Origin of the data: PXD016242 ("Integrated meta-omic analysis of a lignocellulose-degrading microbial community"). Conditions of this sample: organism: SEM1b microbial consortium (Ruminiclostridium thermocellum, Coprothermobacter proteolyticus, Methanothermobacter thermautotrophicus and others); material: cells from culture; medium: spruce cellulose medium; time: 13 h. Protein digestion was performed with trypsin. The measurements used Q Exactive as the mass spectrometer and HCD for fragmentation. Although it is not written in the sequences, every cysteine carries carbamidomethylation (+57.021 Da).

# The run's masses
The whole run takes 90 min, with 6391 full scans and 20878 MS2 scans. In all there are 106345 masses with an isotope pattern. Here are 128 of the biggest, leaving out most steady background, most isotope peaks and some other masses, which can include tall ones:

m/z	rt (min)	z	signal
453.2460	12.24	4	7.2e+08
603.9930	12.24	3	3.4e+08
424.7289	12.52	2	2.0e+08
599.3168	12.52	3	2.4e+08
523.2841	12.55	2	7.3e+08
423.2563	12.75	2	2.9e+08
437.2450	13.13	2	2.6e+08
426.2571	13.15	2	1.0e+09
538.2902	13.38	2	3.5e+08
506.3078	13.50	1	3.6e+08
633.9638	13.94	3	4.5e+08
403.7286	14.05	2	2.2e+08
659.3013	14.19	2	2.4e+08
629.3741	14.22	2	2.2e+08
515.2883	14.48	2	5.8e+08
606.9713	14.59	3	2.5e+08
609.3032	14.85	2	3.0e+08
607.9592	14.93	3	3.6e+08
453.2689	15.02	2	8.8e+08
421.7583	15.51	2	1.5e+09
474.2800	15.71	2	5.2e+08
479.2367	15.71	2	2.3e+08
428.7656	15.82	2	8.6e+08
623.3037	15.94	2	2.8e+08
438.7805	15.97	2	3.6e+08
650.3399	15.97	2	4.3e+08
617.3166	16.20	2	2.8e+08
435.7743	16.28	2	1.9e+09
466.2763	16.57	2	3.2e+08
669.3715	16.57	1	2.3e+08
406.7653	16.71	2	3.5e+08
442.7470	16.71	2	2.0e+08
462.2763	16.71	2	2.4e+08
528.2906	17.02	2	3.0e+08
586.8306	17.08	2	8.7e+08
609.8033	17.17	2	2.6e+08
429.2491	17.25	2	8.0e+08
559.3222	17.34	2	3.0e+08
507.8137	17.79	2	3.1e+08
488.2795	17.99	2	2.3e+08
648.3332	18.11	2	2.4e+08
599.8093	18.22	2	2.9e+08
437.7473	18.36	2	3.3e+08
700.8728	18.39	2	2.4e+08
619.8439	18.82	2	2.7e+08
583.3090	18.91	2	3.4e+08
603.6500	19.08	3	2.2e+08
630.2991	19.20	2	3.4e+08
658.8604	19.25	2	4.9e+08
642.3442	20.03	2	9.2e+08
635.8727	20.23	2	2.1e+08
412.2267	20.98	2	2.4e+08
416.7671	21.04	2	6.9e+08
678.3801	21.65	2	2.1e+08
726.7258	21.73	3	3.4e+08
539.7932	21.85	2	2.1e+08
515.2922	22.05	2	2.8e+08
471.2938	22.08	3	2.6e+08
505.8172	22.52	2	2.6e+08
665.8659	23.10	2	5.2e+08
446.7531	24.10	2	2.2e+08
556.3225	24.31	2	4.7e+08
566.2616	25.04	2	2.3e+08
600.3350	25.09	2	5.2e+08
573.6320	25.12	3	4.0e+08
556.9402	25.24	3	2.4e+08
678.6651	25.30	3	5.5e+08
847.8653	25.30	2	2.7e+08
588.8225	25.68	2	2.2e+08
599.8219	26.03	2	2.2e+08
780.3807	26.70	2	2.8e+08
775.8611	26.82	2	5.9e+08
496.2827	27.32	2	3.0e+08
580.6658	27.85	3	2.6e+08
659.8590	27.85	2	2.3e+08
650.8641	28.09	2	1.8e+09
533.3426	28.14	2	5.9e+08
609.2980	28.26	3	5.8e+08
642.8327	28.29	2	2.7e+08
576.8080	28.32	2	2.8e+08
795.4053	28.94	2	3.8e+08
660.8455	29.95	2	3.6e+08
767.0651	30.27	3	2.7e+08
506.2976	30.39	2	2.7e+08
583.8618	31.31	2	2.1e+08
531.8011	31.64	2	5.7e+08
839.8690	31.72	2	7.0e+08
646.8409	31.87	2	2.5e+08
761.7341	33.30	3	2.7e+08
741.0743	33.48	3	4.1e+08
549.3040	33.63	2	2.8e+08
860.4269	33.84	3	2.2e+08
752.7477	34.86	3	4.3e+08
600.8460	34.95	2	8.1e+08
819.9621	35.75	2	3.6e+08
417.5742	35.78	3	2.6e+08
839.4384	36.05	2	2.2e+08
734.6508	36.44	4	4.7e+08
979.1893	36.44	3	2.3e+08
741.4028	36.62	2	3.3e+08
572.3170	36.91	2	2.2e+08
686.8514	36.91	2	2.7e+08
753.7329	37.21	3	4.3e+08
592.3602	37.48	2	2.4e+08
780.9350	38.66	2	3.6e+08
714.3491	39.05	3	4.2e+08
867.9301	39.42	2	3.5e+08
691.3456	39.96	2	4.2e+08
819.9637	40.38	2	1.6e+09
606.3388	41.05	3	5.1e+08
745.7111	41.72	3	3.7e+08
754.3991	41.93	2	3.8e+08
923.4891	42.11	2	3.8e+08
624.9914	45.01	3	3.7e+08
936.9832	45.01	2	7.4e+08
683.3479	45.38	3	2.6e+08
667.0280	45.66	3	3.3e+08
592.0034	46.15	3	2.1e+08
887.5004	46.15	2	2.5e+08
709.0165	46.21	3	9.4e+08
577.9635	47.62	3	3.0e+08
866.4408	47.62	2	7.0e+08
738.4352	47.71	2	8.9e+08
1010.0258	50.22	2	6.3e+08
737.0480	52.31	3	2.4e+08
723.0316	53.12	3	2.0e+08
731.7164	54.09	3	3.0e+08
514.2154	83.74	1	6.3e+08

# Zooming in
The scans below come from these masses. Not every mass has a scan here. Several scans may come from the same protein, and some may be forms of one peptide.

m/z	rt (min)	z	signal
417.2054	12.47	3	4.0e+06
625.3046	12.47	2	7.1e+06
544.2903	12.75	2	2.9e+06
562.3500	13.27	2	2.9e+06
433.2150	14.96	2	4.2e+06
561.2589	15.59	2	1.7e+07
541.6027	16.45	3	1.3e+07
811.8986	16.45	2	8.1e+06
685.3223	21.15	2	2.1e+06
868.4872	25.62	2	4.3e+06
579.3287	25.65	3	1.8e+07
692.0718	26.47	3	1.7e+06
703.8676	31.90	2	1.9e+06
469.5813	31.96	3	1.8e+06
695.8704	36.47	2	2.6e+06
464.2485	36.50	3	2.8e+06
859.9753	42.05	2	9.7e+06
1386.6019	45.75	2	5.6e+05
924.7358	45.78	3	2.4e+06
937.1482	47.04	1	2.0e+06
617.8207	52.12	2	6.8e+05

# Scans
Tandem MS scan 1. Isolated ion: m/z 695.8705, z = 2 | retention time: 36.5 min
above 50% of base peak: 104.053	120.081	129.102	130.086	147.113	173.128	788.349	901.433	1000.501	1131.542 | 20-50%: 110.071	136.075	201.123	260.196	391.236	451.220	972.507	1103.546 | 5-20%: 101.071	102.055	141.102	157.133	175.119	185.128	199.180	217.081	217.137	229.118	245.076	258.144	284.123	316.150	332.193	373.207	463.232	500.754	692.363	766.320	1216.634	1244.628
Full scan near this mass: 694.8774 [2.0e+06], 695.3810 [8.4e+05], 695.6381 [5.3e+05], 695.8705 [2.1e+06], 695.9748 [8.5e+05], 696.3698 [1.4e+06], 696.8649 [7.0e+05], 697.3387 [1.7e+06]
Proposed sequence: RCGWLDLVMIK 0.99
Protein: Adenylosuccinate synthetase (purA, A3DK09, Acetivibrio thermocellus)
Peak labels: 104.05: imm M, 129.10: y1-18, 130.09: y1-17, 147.11: y1, 201.12: internal LD-28, 229.12: internal LD, 260.20: y2, 391.24: y3, 451.22: b7^2, 500.75: b8^2, 788.35: b6, 901.43: b7, 972.51: a8, 1000.50: b8, 1103.55: a9, 1131.54: b9, 1216.63: a10, 1244.63: b10

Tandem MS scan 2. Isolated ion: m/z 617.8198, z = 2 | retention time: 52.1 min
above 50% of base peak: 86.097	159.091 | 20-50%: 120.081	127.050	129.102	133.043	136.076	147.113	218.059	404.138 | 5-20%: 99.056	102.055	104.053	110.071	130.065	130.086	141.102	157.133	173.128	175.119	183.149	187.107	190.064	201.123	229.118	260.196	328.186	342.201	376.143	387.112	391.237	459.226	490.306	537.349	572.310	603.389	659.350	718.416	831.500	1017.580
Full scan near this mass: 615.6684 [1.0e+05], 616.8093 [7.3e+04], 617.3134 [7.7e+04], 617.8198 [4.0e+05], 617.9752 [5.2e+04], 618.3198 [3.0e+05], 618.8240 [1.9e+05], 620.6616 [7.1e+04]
Against scan 1, this peptide measures about 156.10 Da lighter. The peaks in common include scan 1's y1, y2 and y3.
Proposed sequence: CGWLDLVMIK 0.99
Protein: Adenylosuccinate synthetase (purA, A3DK09, Acetivibrio thermocellus)
Peak labels: 86.10: imm L/I, 104.05: imm M, 129.10: y1-18, 130.09: y1-17, 133.04: a1, 147.11: y1, 159.09: imm W, 190.06: a2, 201.12: internal LD-28, 218.06: b2, 229.12: internal LD, 260.20: y2, 328.19: internal DLV, 342.20: internal LDL, 376.14: a3, 391.24: y3, 404.14: b3, 459.23: internal DLVM, 490.31: y4, 603.39: y5, 718.42: y6, 831.50: y7, 1017.58: y8

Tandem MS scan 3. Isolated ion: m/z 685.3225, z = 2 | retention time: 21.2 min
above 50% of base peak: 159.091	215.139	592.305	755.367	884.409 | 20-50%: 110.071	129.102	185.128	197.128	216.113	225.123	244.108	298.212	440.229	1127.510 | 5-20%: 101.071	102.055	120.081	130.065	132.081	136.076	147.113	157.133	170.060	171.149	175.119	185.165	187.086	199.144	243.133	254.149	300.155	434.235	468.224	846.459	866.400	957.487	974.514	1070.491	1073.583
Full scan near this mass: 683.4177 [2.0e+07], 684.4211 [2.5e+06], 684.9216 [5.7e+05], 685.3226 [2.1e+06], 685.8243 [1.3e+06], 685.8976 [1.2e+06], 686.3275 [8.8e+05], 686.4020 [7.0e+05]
Proposed sequence: ELGWEYGTTTGR 0.99
Protein: Adenylosuccinate synthetase (purA, A3DK09, Acetivibrio thermocellus)
Peak labels: 102.06: a1, 136.08: imm Y, 159.09: imm W, 175.12: y1, 215.14: a2, 216.11: internal GW-28, 225.12: b2-18, 243.13: b2, 244.11: internal GW, 300.16: b3, 434.24: y4, 468.22: b4-18, 592.31: y6, 755.37: y7, 866.40: y8-18, 884.41: y8, 1070.49: y9, 1127.51: y10

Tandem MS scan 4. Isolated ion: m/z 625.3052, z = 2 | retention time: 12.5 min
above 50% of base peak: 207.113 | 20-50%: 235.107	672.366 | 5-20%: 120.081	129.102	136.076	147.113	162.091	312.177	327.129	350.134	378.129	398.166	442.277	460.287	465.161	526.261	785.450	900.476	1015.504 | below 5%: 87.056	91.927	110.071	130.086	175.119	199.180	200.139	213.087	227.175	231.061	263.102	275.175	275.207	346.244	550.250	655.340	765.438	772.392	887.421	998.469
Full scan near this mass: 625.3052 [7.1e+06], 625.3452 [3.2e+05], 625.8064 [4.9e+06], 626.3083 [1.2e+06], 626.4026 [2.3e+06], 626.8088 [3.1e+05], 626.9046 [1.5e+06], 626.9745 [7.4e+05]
Proposed sequence: SFDDLPDNAKK 0.99
Protein: Adenylosuccinate synthetase (purA, A3DK09, Acetivibrio thermocellus)
Peak labels: 87.06: imm N, 120.08: imm F, 129.10: y1-18, 130.09: y1-17, 147.11: y1, 200.14: internal AK, 207.11: a2, 213.09: internal PD, 231.06: internal DD, 235.11: b2, 263.10: internal FD, 275.21: y2, 327.13: internal PDN, 346.24: y3, 350.13: b3, 378.13: internal FDD, 398.17: internal PDNA, 442.28: y4-18, 460.29: y4, 465.16: b4, 526.26: internal PDNAK, 655.34: y6-17, 672.37: y6, 785.45: y7, 900.48: y8, 998.47: y9-17, 1015.50: y9

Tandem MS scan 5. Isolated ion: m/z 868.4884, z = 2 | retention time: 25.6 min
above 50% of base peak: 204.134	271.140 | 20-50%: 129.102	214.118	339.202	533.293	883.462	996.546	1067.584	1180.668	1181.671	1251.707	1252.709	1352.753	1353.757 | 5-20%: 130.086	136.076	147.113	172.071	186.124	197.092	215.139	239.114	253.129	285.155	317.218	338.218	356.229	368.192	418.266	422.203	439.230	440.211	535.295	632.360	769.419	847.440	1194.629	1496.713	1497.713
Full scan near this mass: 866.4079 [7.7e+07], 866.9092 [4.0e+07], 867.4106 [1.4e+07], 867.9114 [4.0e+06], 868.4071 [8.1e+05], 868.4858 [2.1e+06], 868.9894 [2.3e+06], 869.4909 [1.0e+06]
Proposed sequence: VNGLTALAINHVDTIGK 0.99
Protein: Adenylosuccinate synthetase (purA, A3DK09, Acetivibrio thermocellus)
Peak labels: 129.10: y1-18, 130.09: y1-17, 147.11: y1, 172.07: internal NG, 186.12: a2, 197.09: b2-17, 204.13: y2, 214.12: b2, 215.14: internal LT, 253.13: b3-18, 271.14: b3, 285.16: internal NGL, 317.22: y3, 418.27: y4, 533.29: y5, 632.36: y6, 769.42: y7, 883.46: y8, 996.55: y9, 1067.58: y10, 1180.67: y11, 1181.67: y11 13C, 1251.71: y12, 1252.71: y12 13C, 1352.75: y13, 1353.76: y13 13C

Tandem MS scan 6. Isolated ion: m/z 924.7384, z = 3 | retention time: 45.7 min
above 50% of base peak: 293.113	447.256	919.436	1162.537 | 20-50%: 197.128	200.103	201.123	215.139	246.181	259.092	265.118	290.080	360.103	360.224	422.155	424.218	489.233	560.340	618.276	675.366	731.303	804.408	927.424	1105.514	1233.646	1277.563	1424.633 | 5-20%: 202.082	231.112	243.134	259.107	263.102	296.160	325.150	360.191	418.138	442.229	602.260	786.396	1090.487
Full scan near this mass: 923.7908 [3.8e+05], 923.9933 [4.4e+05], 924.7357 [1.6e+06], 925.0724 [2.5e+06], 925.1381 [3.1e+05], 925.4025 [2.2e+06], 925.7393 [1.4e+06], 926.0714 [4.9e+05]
Proposed sequence: ELAQCEPVYEEFDGWDEDISNVK 0.99
Protein: Adenylosuccinate synthetase (purA, A3DK09, Acetivibrio thermocellus)
Peak labels: 197.13: internal PV, 200.10: internal AQ, 201.12: internal IS, 202.08: internal SN, 215.14: a2, 243.13: b2, 246.18: y2, 259.09: internal EE, 263.10: internal FD, 265.12: internal YE-28, 290.08: internal CE, 293.11: internal YE, 296.16: b3-18, 360.10: internal DED, 360.19: internal PVY, 360.22: y3, 418.14: internal QCE, 422.16: internal YEE, 424.22: b4-18, 442.23: b4, 447.26: y4, 489.23: internal EPVY, 560.34: y5, 602.26: b5, 618.28: internal PVYEE, 675.37: y6, 731.30: b6, 786.40: y7-18, 804.41: y7, 919.44: y8, 927.42: b8, 1090.49: b9, 1105.51: y9, 1162.54: y10, 1277.56: y11, 1424.63: y12

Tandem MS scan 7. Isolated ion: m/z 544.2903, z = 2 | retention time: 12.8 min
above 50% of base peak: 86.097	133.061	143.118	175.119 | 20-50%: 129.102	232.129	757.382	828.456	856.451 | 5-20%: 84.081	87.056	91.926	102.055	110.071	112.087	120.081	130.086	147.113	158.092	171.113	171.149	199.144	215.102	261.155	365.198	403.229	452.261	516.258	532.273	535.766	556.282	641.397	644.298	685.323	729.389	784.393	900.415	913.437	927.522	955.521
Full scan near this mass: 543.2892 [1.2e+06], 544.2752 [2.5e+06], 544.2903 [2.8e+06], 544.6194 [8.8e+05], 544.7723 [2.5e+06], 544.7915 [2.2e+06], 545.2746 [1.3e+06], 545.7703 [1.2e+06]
Proposed sequence: EREQTIVVN 0.98
Protein: Adenylosuccinate synthetase (purA, A3DK09, Acetivibrio thermocellus)
Peak labels: 86.10: imm L/I, 87.06: imm N, 102.06: a1, 112.09: imm R-17, 133.06: y1, 171.15: internal VV-28, 199.14: internal VV, 215.10: y2-17, 232.13: y2, 644.30: b5, 729.39: a6, 757.38: b6, 828.46: a7, 856.45: b7, 927.52: a8, 955.52: b8

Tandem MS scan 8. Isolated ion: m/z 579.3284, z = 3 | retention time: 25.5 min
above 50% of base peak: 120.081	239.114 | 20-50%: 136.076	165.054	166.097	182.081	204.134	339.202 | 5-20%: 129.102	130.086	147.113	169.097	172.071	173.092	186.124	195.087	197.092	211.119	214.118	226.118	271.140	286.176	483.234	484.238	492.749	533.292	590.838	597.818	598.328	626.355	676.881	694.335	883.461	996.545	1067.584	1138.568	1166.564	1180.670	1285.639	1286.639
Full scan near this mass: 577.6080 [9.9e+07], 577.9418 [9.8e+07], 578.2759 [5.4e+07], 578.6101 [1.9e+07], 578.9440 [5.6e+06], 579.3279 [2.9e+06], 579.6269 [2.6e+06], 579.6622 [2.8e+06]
The same neutral mass as scan 5, at another charge and at about the same time. Shared peaks include scan 5's b3, y1, y2, y5, y8, y9, y10 and y11.
Proposed sequence: VNGLTALAINHVDTIGK 0.99
Protein: Adenylosuccinate synthetase (purA, A3DK09, Acetivibrio thermocellus)
Peak labels: 129.10: y1-18, 130.09: y1-17, 147.11: y1, 186.12: a2, 197.09: b2-17, 204.13: y2, 214.12: b2, 271.14: b3, 286.18: internal LTA, 533.29: y5, 590.84: y11^2, 626.36: y12^2, 676.88: y13^2, 883.46: y8, 996.55: y9, 1067.58: y10, 1180.67: y11

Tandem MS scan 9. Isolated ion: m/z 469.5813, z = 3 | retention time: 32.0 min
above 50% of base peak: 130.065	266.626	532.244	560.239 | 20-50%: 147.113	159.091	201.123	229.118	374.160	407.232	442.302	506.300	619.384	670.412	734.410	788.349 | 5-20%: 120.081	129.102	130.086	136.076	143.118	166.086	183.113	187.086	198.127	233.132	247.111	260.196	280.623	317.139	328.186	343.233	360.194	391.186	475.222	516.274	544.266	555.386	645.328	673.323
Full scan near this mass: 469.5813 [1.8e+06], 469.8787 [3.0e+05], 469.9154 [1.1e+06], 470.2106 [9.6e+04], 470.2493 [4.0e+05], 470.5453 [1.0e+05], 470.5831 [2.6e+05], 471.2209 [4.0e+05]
Compared with scan 1, this peptide measures about 16.00 Da heavier. The peaks in common include scan 1's b6, y1 and y2. Moved by the same mass: scan 1's y3 to 407.23.
Proposed sequence: RCGWLDLVM(+15.99)IK 0.99
Protein: Adenylosuccinate synthetase (purA, A3DK09, Acetivibrio thermocellus)
Peak labels: 129.10: y1-18, 130.09: y1-17, 147.11: y1, 159.09: imm W, 201.12: internal LD-28, 229.12: internal LD, 247.11: internal VM(+15.99), 260.20: y2, 280.62: b4^2, 317.14: b2, 328.19: internal DLV, 343.23: y3-64, 360.19: internal LVM(+15.99), 374.16: b3, 407.23: y3, 442.30: y4-64, 475.22: internal DLVM(+15.99), 506.30: y4, 532.24: a4, 555.39: y5-64, 560.24: b4, 619.38: y5, 645.33: a5, 670.41: y6-64, 673.32: b5, 734.41: y6, 788.35: b6

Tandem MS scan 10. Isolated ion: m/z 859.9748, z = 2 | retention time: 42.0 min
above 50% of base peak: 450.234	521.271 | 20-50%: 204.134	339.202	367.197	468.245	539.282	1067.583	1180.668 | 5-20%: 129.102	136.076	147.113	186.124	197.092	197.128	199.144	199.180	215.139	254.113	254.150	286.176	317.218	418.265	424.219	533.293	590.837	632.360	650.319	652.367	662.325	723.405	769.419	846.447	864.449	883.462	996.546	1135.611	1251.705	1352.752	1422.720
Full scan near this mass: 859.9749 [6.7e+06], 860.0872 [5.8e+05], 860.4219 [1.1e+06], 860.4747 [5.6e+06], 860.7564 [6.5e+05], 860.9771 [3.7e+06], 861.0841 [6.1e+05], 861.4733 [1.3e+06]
Against scan 5, this peptide measures about 17.03 Da lighter. Recurring here: that scan's y6, y7, y8, y9, y10, y11, y12 and y13. Shifted by that mass: scan 5's b2 to 197.09, b3 to 254.11.
Proposed sequence: VN(-17.03)GLTALAINHVDTIGK 0.75
Protein: Adenylosuccinate synthetase (purA, A3DK09, Acetivibrio thermocellus), if the peptide is right
Peak labels: 129.10: y1-18, 147.11: y1, 186.12: y2-18, 197.09: b2, 197.13: internal LT-18, 204.13: y2, 215.14: internal LT, 254.11: b3, 286.18: internal LTA, 317.22: y3, 339.20: a4, 367.20: b4, 418.27: y4, 450.23: b5-18, 468.25: b5, 521.27: b6-18, 533.29: y5, 539.28: b6, 590.84: y11^2, 632.36: y6, 652.37: b7, 723.41: b8, 769.42: y7, 883.46: y8, 996.55: y9, 1067.58: y10, 1180.67: y11, 1251.71: y12, 1352.75: y13

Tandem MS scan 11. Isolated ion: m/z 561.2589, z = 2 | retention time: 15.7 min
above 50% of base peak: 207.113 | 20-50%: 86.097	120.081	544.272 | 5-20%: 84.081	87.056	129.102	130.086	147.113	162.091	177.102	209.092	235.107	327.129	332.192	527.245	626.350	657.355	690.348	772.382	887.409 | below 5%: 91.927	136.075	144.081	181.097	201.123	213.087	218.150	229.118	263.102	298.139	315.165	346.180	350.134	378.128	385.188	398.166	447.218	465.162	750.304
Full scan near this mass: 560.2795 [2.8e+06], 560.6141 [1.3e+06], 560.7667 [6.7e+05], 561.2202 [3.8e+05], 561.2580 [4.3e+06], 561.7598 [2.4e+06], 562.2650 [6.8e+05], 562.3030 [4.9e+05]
Compared with scan 4, this peptide measures about 128.09 Da lighter. The peaks in common include that scan's b2, b3, b4 and y1. Moved by the same mass: scan 4's y3 to 218.15 (y2 here), y4 to 332.19 (y3 here), y6 to 544.27 (y5 here), y7 to 657.36 (y6 here), y8 to 772.38 (y7 here).
Proposed sequence: SFDDLPDNAK 0.99
Protein: Adenylosuccinate synthetase (purA, A3DK09, Acetivibrio thermocellus)
Peak labels: 84.08: imm K-17, 86.10: imm L/I, 87.06: imm N, 120.08: imm F, 129.10: y1-18, 130.09: y1-17, 147.11: y1, 201.12: y2-17, 207.11: a2, 213.09: internal PD, 218.15: y2, 229.12: internal DL, 235.11: b2, 263.10: internal FD, 315.17: y3-17, 327.13: internal PDN, 332.19: y3, 350.13: b3, 378.13: internal FDD, 398.17: internal PDNA, 447.22: y4, 465.16: b4, 527.25: y5-17, 544.27: y5, 657.36: y6, 772.38: y7, 887.41: y8

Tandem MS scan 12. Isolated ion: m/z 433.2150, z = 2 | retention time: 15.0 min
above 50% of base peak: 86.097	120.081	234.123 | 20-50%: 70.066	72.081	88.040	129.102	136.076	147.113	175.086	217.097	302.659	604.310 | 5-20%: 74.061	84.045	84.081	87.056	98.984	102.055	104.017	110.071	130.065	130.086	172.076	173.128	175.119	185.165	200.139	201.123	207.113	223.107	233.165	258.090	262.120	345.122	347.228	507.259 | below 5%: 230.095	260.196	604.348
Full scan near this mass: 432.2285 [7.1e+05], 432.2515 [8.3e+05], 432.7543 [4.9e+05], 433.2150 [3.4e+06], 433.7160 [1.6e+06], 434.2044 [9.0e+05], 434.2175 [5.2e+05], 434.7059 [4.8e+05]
Proposed sequence: NFPCSLK 0.90
Protein: Adenylosuccinate synthetase (purA, A3DK09, Acetivibrio thermocellus)
Peak labels: 70.07: imm P, 84.08: imm K-17, 86.10: imm L/I, 87.06: a1, 120.08: imm F, 129.10: y1-18, 130.09: y1-17, 147.11: y1, 173.13: internal SL-28, 201.12: internal SL, 230.10: internal PC-28, 234.12: a2, 258.09: internal PC, 260.20: y2, 262.12: b2, 302.66: y5^2, 345.12: internal PCS, 347.23: y3, 507.26: y4, 604.31: y5

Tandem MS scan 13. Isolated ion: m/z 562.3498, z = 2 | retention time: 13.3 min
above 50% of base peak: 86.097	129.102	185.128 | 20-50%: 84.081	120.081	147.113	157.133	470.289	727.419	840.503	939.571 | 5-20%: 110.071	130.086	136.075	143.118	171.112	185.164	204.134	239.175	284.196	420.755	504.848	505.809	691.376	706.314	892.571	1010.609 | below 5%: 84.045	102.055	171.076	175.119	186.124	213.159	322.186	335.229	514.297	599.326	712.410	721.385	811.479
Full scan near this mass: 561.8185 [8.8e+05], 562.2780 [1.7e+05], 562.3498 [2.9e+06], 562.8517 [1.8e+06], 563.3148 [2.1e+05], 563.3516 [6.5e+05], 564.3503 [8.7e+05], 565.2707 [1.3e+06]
Proposed sequence: IAVIGRPNVGK 0.75
Peak labels: 84.08: imm K-17, 86.10: imm L/I, 129.10: y1-18, 130.09: y1-17, 143.12: internal AV-28, 147.11: y1, 157.13: a2, 171.11: internal AV, 185.13: b2, 185.16: internal VI-28, 186.12: y2-18, 204.13: y2, 213.16: internal VI, 284.20: b3, 420.76: y8^2, 470.29: y9^2, 505.81: y10^2, 514.30: y5, 727.42: y7, 840.50: y8, 939.57: y9, 1010.61: y10

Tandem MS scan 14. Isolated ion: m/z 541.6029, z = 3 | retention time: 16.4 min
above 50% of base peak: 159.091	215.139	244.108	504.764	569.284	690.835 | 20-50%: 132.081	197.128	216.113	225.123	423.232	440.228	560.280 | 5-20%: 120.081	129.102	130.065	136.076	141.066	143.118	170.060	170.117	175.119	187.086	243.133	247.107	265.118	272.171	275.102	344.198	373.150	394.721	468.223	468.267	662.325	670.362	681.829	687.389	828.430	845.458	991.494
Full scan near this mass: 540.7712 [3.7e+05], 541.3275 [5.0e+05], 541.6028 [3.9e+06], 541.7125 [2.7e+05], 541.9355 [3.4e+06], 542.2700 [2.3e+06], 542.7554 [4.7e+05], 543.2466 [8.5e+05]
Compared with scan 3, the neutral mass is about 253.16 Da heavier. The peaks in common include that scan's b2 and y1. Moved by the same mass: scan 3's y4 to 687.39 (y6 here), y6 to 845.46 (y8 here).
Proposed sequence: ELGWEYGTTTGRPR 0.99
Protein: Adenylosuccinate synthetase (purA, A3DK09, Acetivibrio thermocellus)
Peak labels: 136.08: imm Y, 159.09: imm W, 175.12: y1, 215.14: a2, 216.11: internal GW-28, 225.12: b2-18, 243.13: b2, 244.11: internal GW, 272.17: y2, 344.20: y6^2, 373.15: internal GWE, 394.72: y7^2, 423.23: y8^2, 468.22: b4-18, 468.27: y4-17, 504.76: y9^2, 560.28: y10-18^2, 569.28: y10^2, 662.33: y11^2, 670.36: y6-17, 681.83: y12-18^2, 687.39: y6, 690.84: y12^2, 828.43: y8-17, 845.46: y8, 991.49: y9-17

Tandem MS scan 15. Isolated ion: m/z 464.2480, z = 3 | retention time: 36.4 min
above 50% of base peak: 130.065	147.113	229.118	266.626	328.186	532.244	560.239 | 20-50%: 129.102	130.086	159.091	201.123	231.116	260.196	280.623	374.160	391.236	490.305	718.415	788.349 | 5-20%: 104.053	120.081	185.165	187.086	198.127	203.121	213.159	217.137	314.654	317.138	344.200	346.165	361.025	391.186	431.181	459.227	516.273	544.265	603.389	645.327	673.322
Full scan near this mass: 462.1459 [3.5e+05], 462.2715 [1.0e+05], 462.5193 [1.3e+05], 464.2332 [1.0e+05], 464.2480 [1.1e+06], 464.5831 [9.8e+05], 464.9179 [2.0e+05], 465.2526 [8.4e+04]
Same neutral mass as scan 1, at another charge and at about the same time. Recurring here: that scan's b6, y1, y2 and y3.
Proposed sequence: RCGWLDLVMIK 0.99
Protein: Adenylosuccinate synthetase (purA, A3DK09, Acetivibrio thermocellus)
Peak labels: 104.05: imm M, 129.10: y1-18, 130.09: y1-17, 147.11: y1, 159.09: imm W, 185.17: internal LV-28, 201.12: internal LD-28, 203.12: internal VM-28, 213.16: internal LV, 229.12: internal LD, 231.12: internal VM, 260.20: y2, 280.62: b4^2, 317.14: b2, 328.19: internal DLV, 344.20: internal LVM, 346.17: a3, 374.16: b3, 391.24: y3, 459.23: internal DLVM, 490.31: y4, 532.24: a4, 560.24: b4, 603.39: y5, 645.33: a5, 673.32: b5, 718.42: y6, 788.35: b6

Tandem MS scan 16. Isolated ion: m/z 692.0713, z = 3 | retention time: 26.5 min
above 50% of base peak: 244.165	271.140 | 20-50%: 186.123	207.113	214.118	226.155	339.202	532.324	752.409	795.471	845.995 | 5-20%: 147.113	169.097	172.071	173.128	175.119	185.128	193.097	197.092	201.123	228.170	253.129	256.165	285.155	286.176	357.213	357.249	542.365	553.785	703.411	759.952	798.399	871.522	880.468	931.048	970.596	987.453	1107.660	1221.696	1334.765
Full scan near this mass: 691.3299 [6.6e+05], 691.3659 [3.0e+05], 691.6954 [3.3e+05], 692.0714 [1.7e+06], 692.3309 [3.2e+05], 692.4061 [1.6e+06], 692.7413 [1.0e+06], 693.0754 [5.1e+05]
Compared with scan 8, this peptide measures about 338.23 Da heavier. Recurring here: that scan's b2, b3 and y1. Moved by the same mass, divided by the ion's charge: scan 8's y2 to 542.37 (y5 here), y5 to 871.52 (y8 here), y8 to 1221.70 (y11 here), y9 to 1334.77 (y12 here), y11^2 to 759.95 (y14^2 here).
Proposed sequence: VNGLTALAINHVDTIGKLPK 0.99
Protein: Adenylosuccinate synthetase (purA, A3DK09, Acetivibrio thermocellus)
Peak labels: 147.11: y1, 172.07: internal NG, 185.13: internal AL, 186.12: a2, 197.09: b2-17, 214.12: b2, 226.16: y2-18, 244.17: y2, 253.13: b3-18, 256.17: internal ALA, 271.14: b3, 285.16: internal NGL, 286.18: internal LTA, 357.21: internal TALA, 357.25: y3, 542.37: y5, 703.41: y13^2, 759.95: y14^2, 795.47: y15^2, 846.00: y16^2, 871.52: y8, 931.05: y18^2, 970.60: y9, 1107.66: y10, 1221.70: y11, 1334.77: y12

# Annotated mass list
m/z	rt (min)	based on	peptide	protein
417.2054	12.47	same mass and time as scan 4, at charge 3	SFDDLPDNAKK	purA
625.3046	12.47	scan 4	SFDDLPDNAKK	purA
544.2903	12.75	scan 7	EREQTIVVN	purA
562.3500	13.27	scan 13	IAVIGRPNVGK (uncertain)	-
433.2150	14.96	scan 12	NFPCSLK	purA
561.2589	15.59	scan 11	SFDDLPDNAK	purA
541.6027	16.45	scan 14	ELGWEYGTTTGRPR	purA
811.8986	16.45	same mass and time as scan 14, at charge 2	ELGWEYGTTTGRPR	purA
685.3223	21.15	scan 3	ELGWEYGTTTGR	purA
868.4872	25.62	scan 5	VNGLTALAINHVDTIGK	purA
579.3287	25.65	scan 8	VNGLTALAINHVDTIGK	purA
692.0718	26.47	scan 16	VNGLTALAINHVDTIGKLPK	purA
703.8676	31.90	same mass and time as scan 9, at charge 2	RCGWLDLVM(+15.99)IK	purA
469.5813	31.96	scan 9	RCGWLDLVM(+15.99)IK	purA
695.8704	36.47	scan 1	RCGWLDLVMIK	purA
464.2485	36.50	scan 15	RCGWLDLVMIK	purA
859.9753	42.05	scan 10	VN(-17.03)GLTALAINHVDTIGK (uncertain)	purA, if the peptide is right
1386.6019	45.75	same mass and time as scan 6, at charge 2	ELAQCEPVYEEFDGWDEDISNVK	purA
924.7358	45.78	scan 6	ELAQCEPVYEEFDGWDEDISNVK	purA
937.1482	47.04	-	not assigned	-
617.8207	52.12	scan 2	CGWLDLVMIK	purA

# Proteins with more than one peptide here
- Scans 1, 2, 3, 4, 5, 6, 7, 8, 9, 11, 12, 14, 15 and 16: 11 peptides of Adenylosuccinate synthetase (purA, A3DK09, Acetivibrio thermocellus). These scans cover residues 291-315, 320-339, 355-395 and 416-424 of its 424 residues. Scan 10 may belong here too.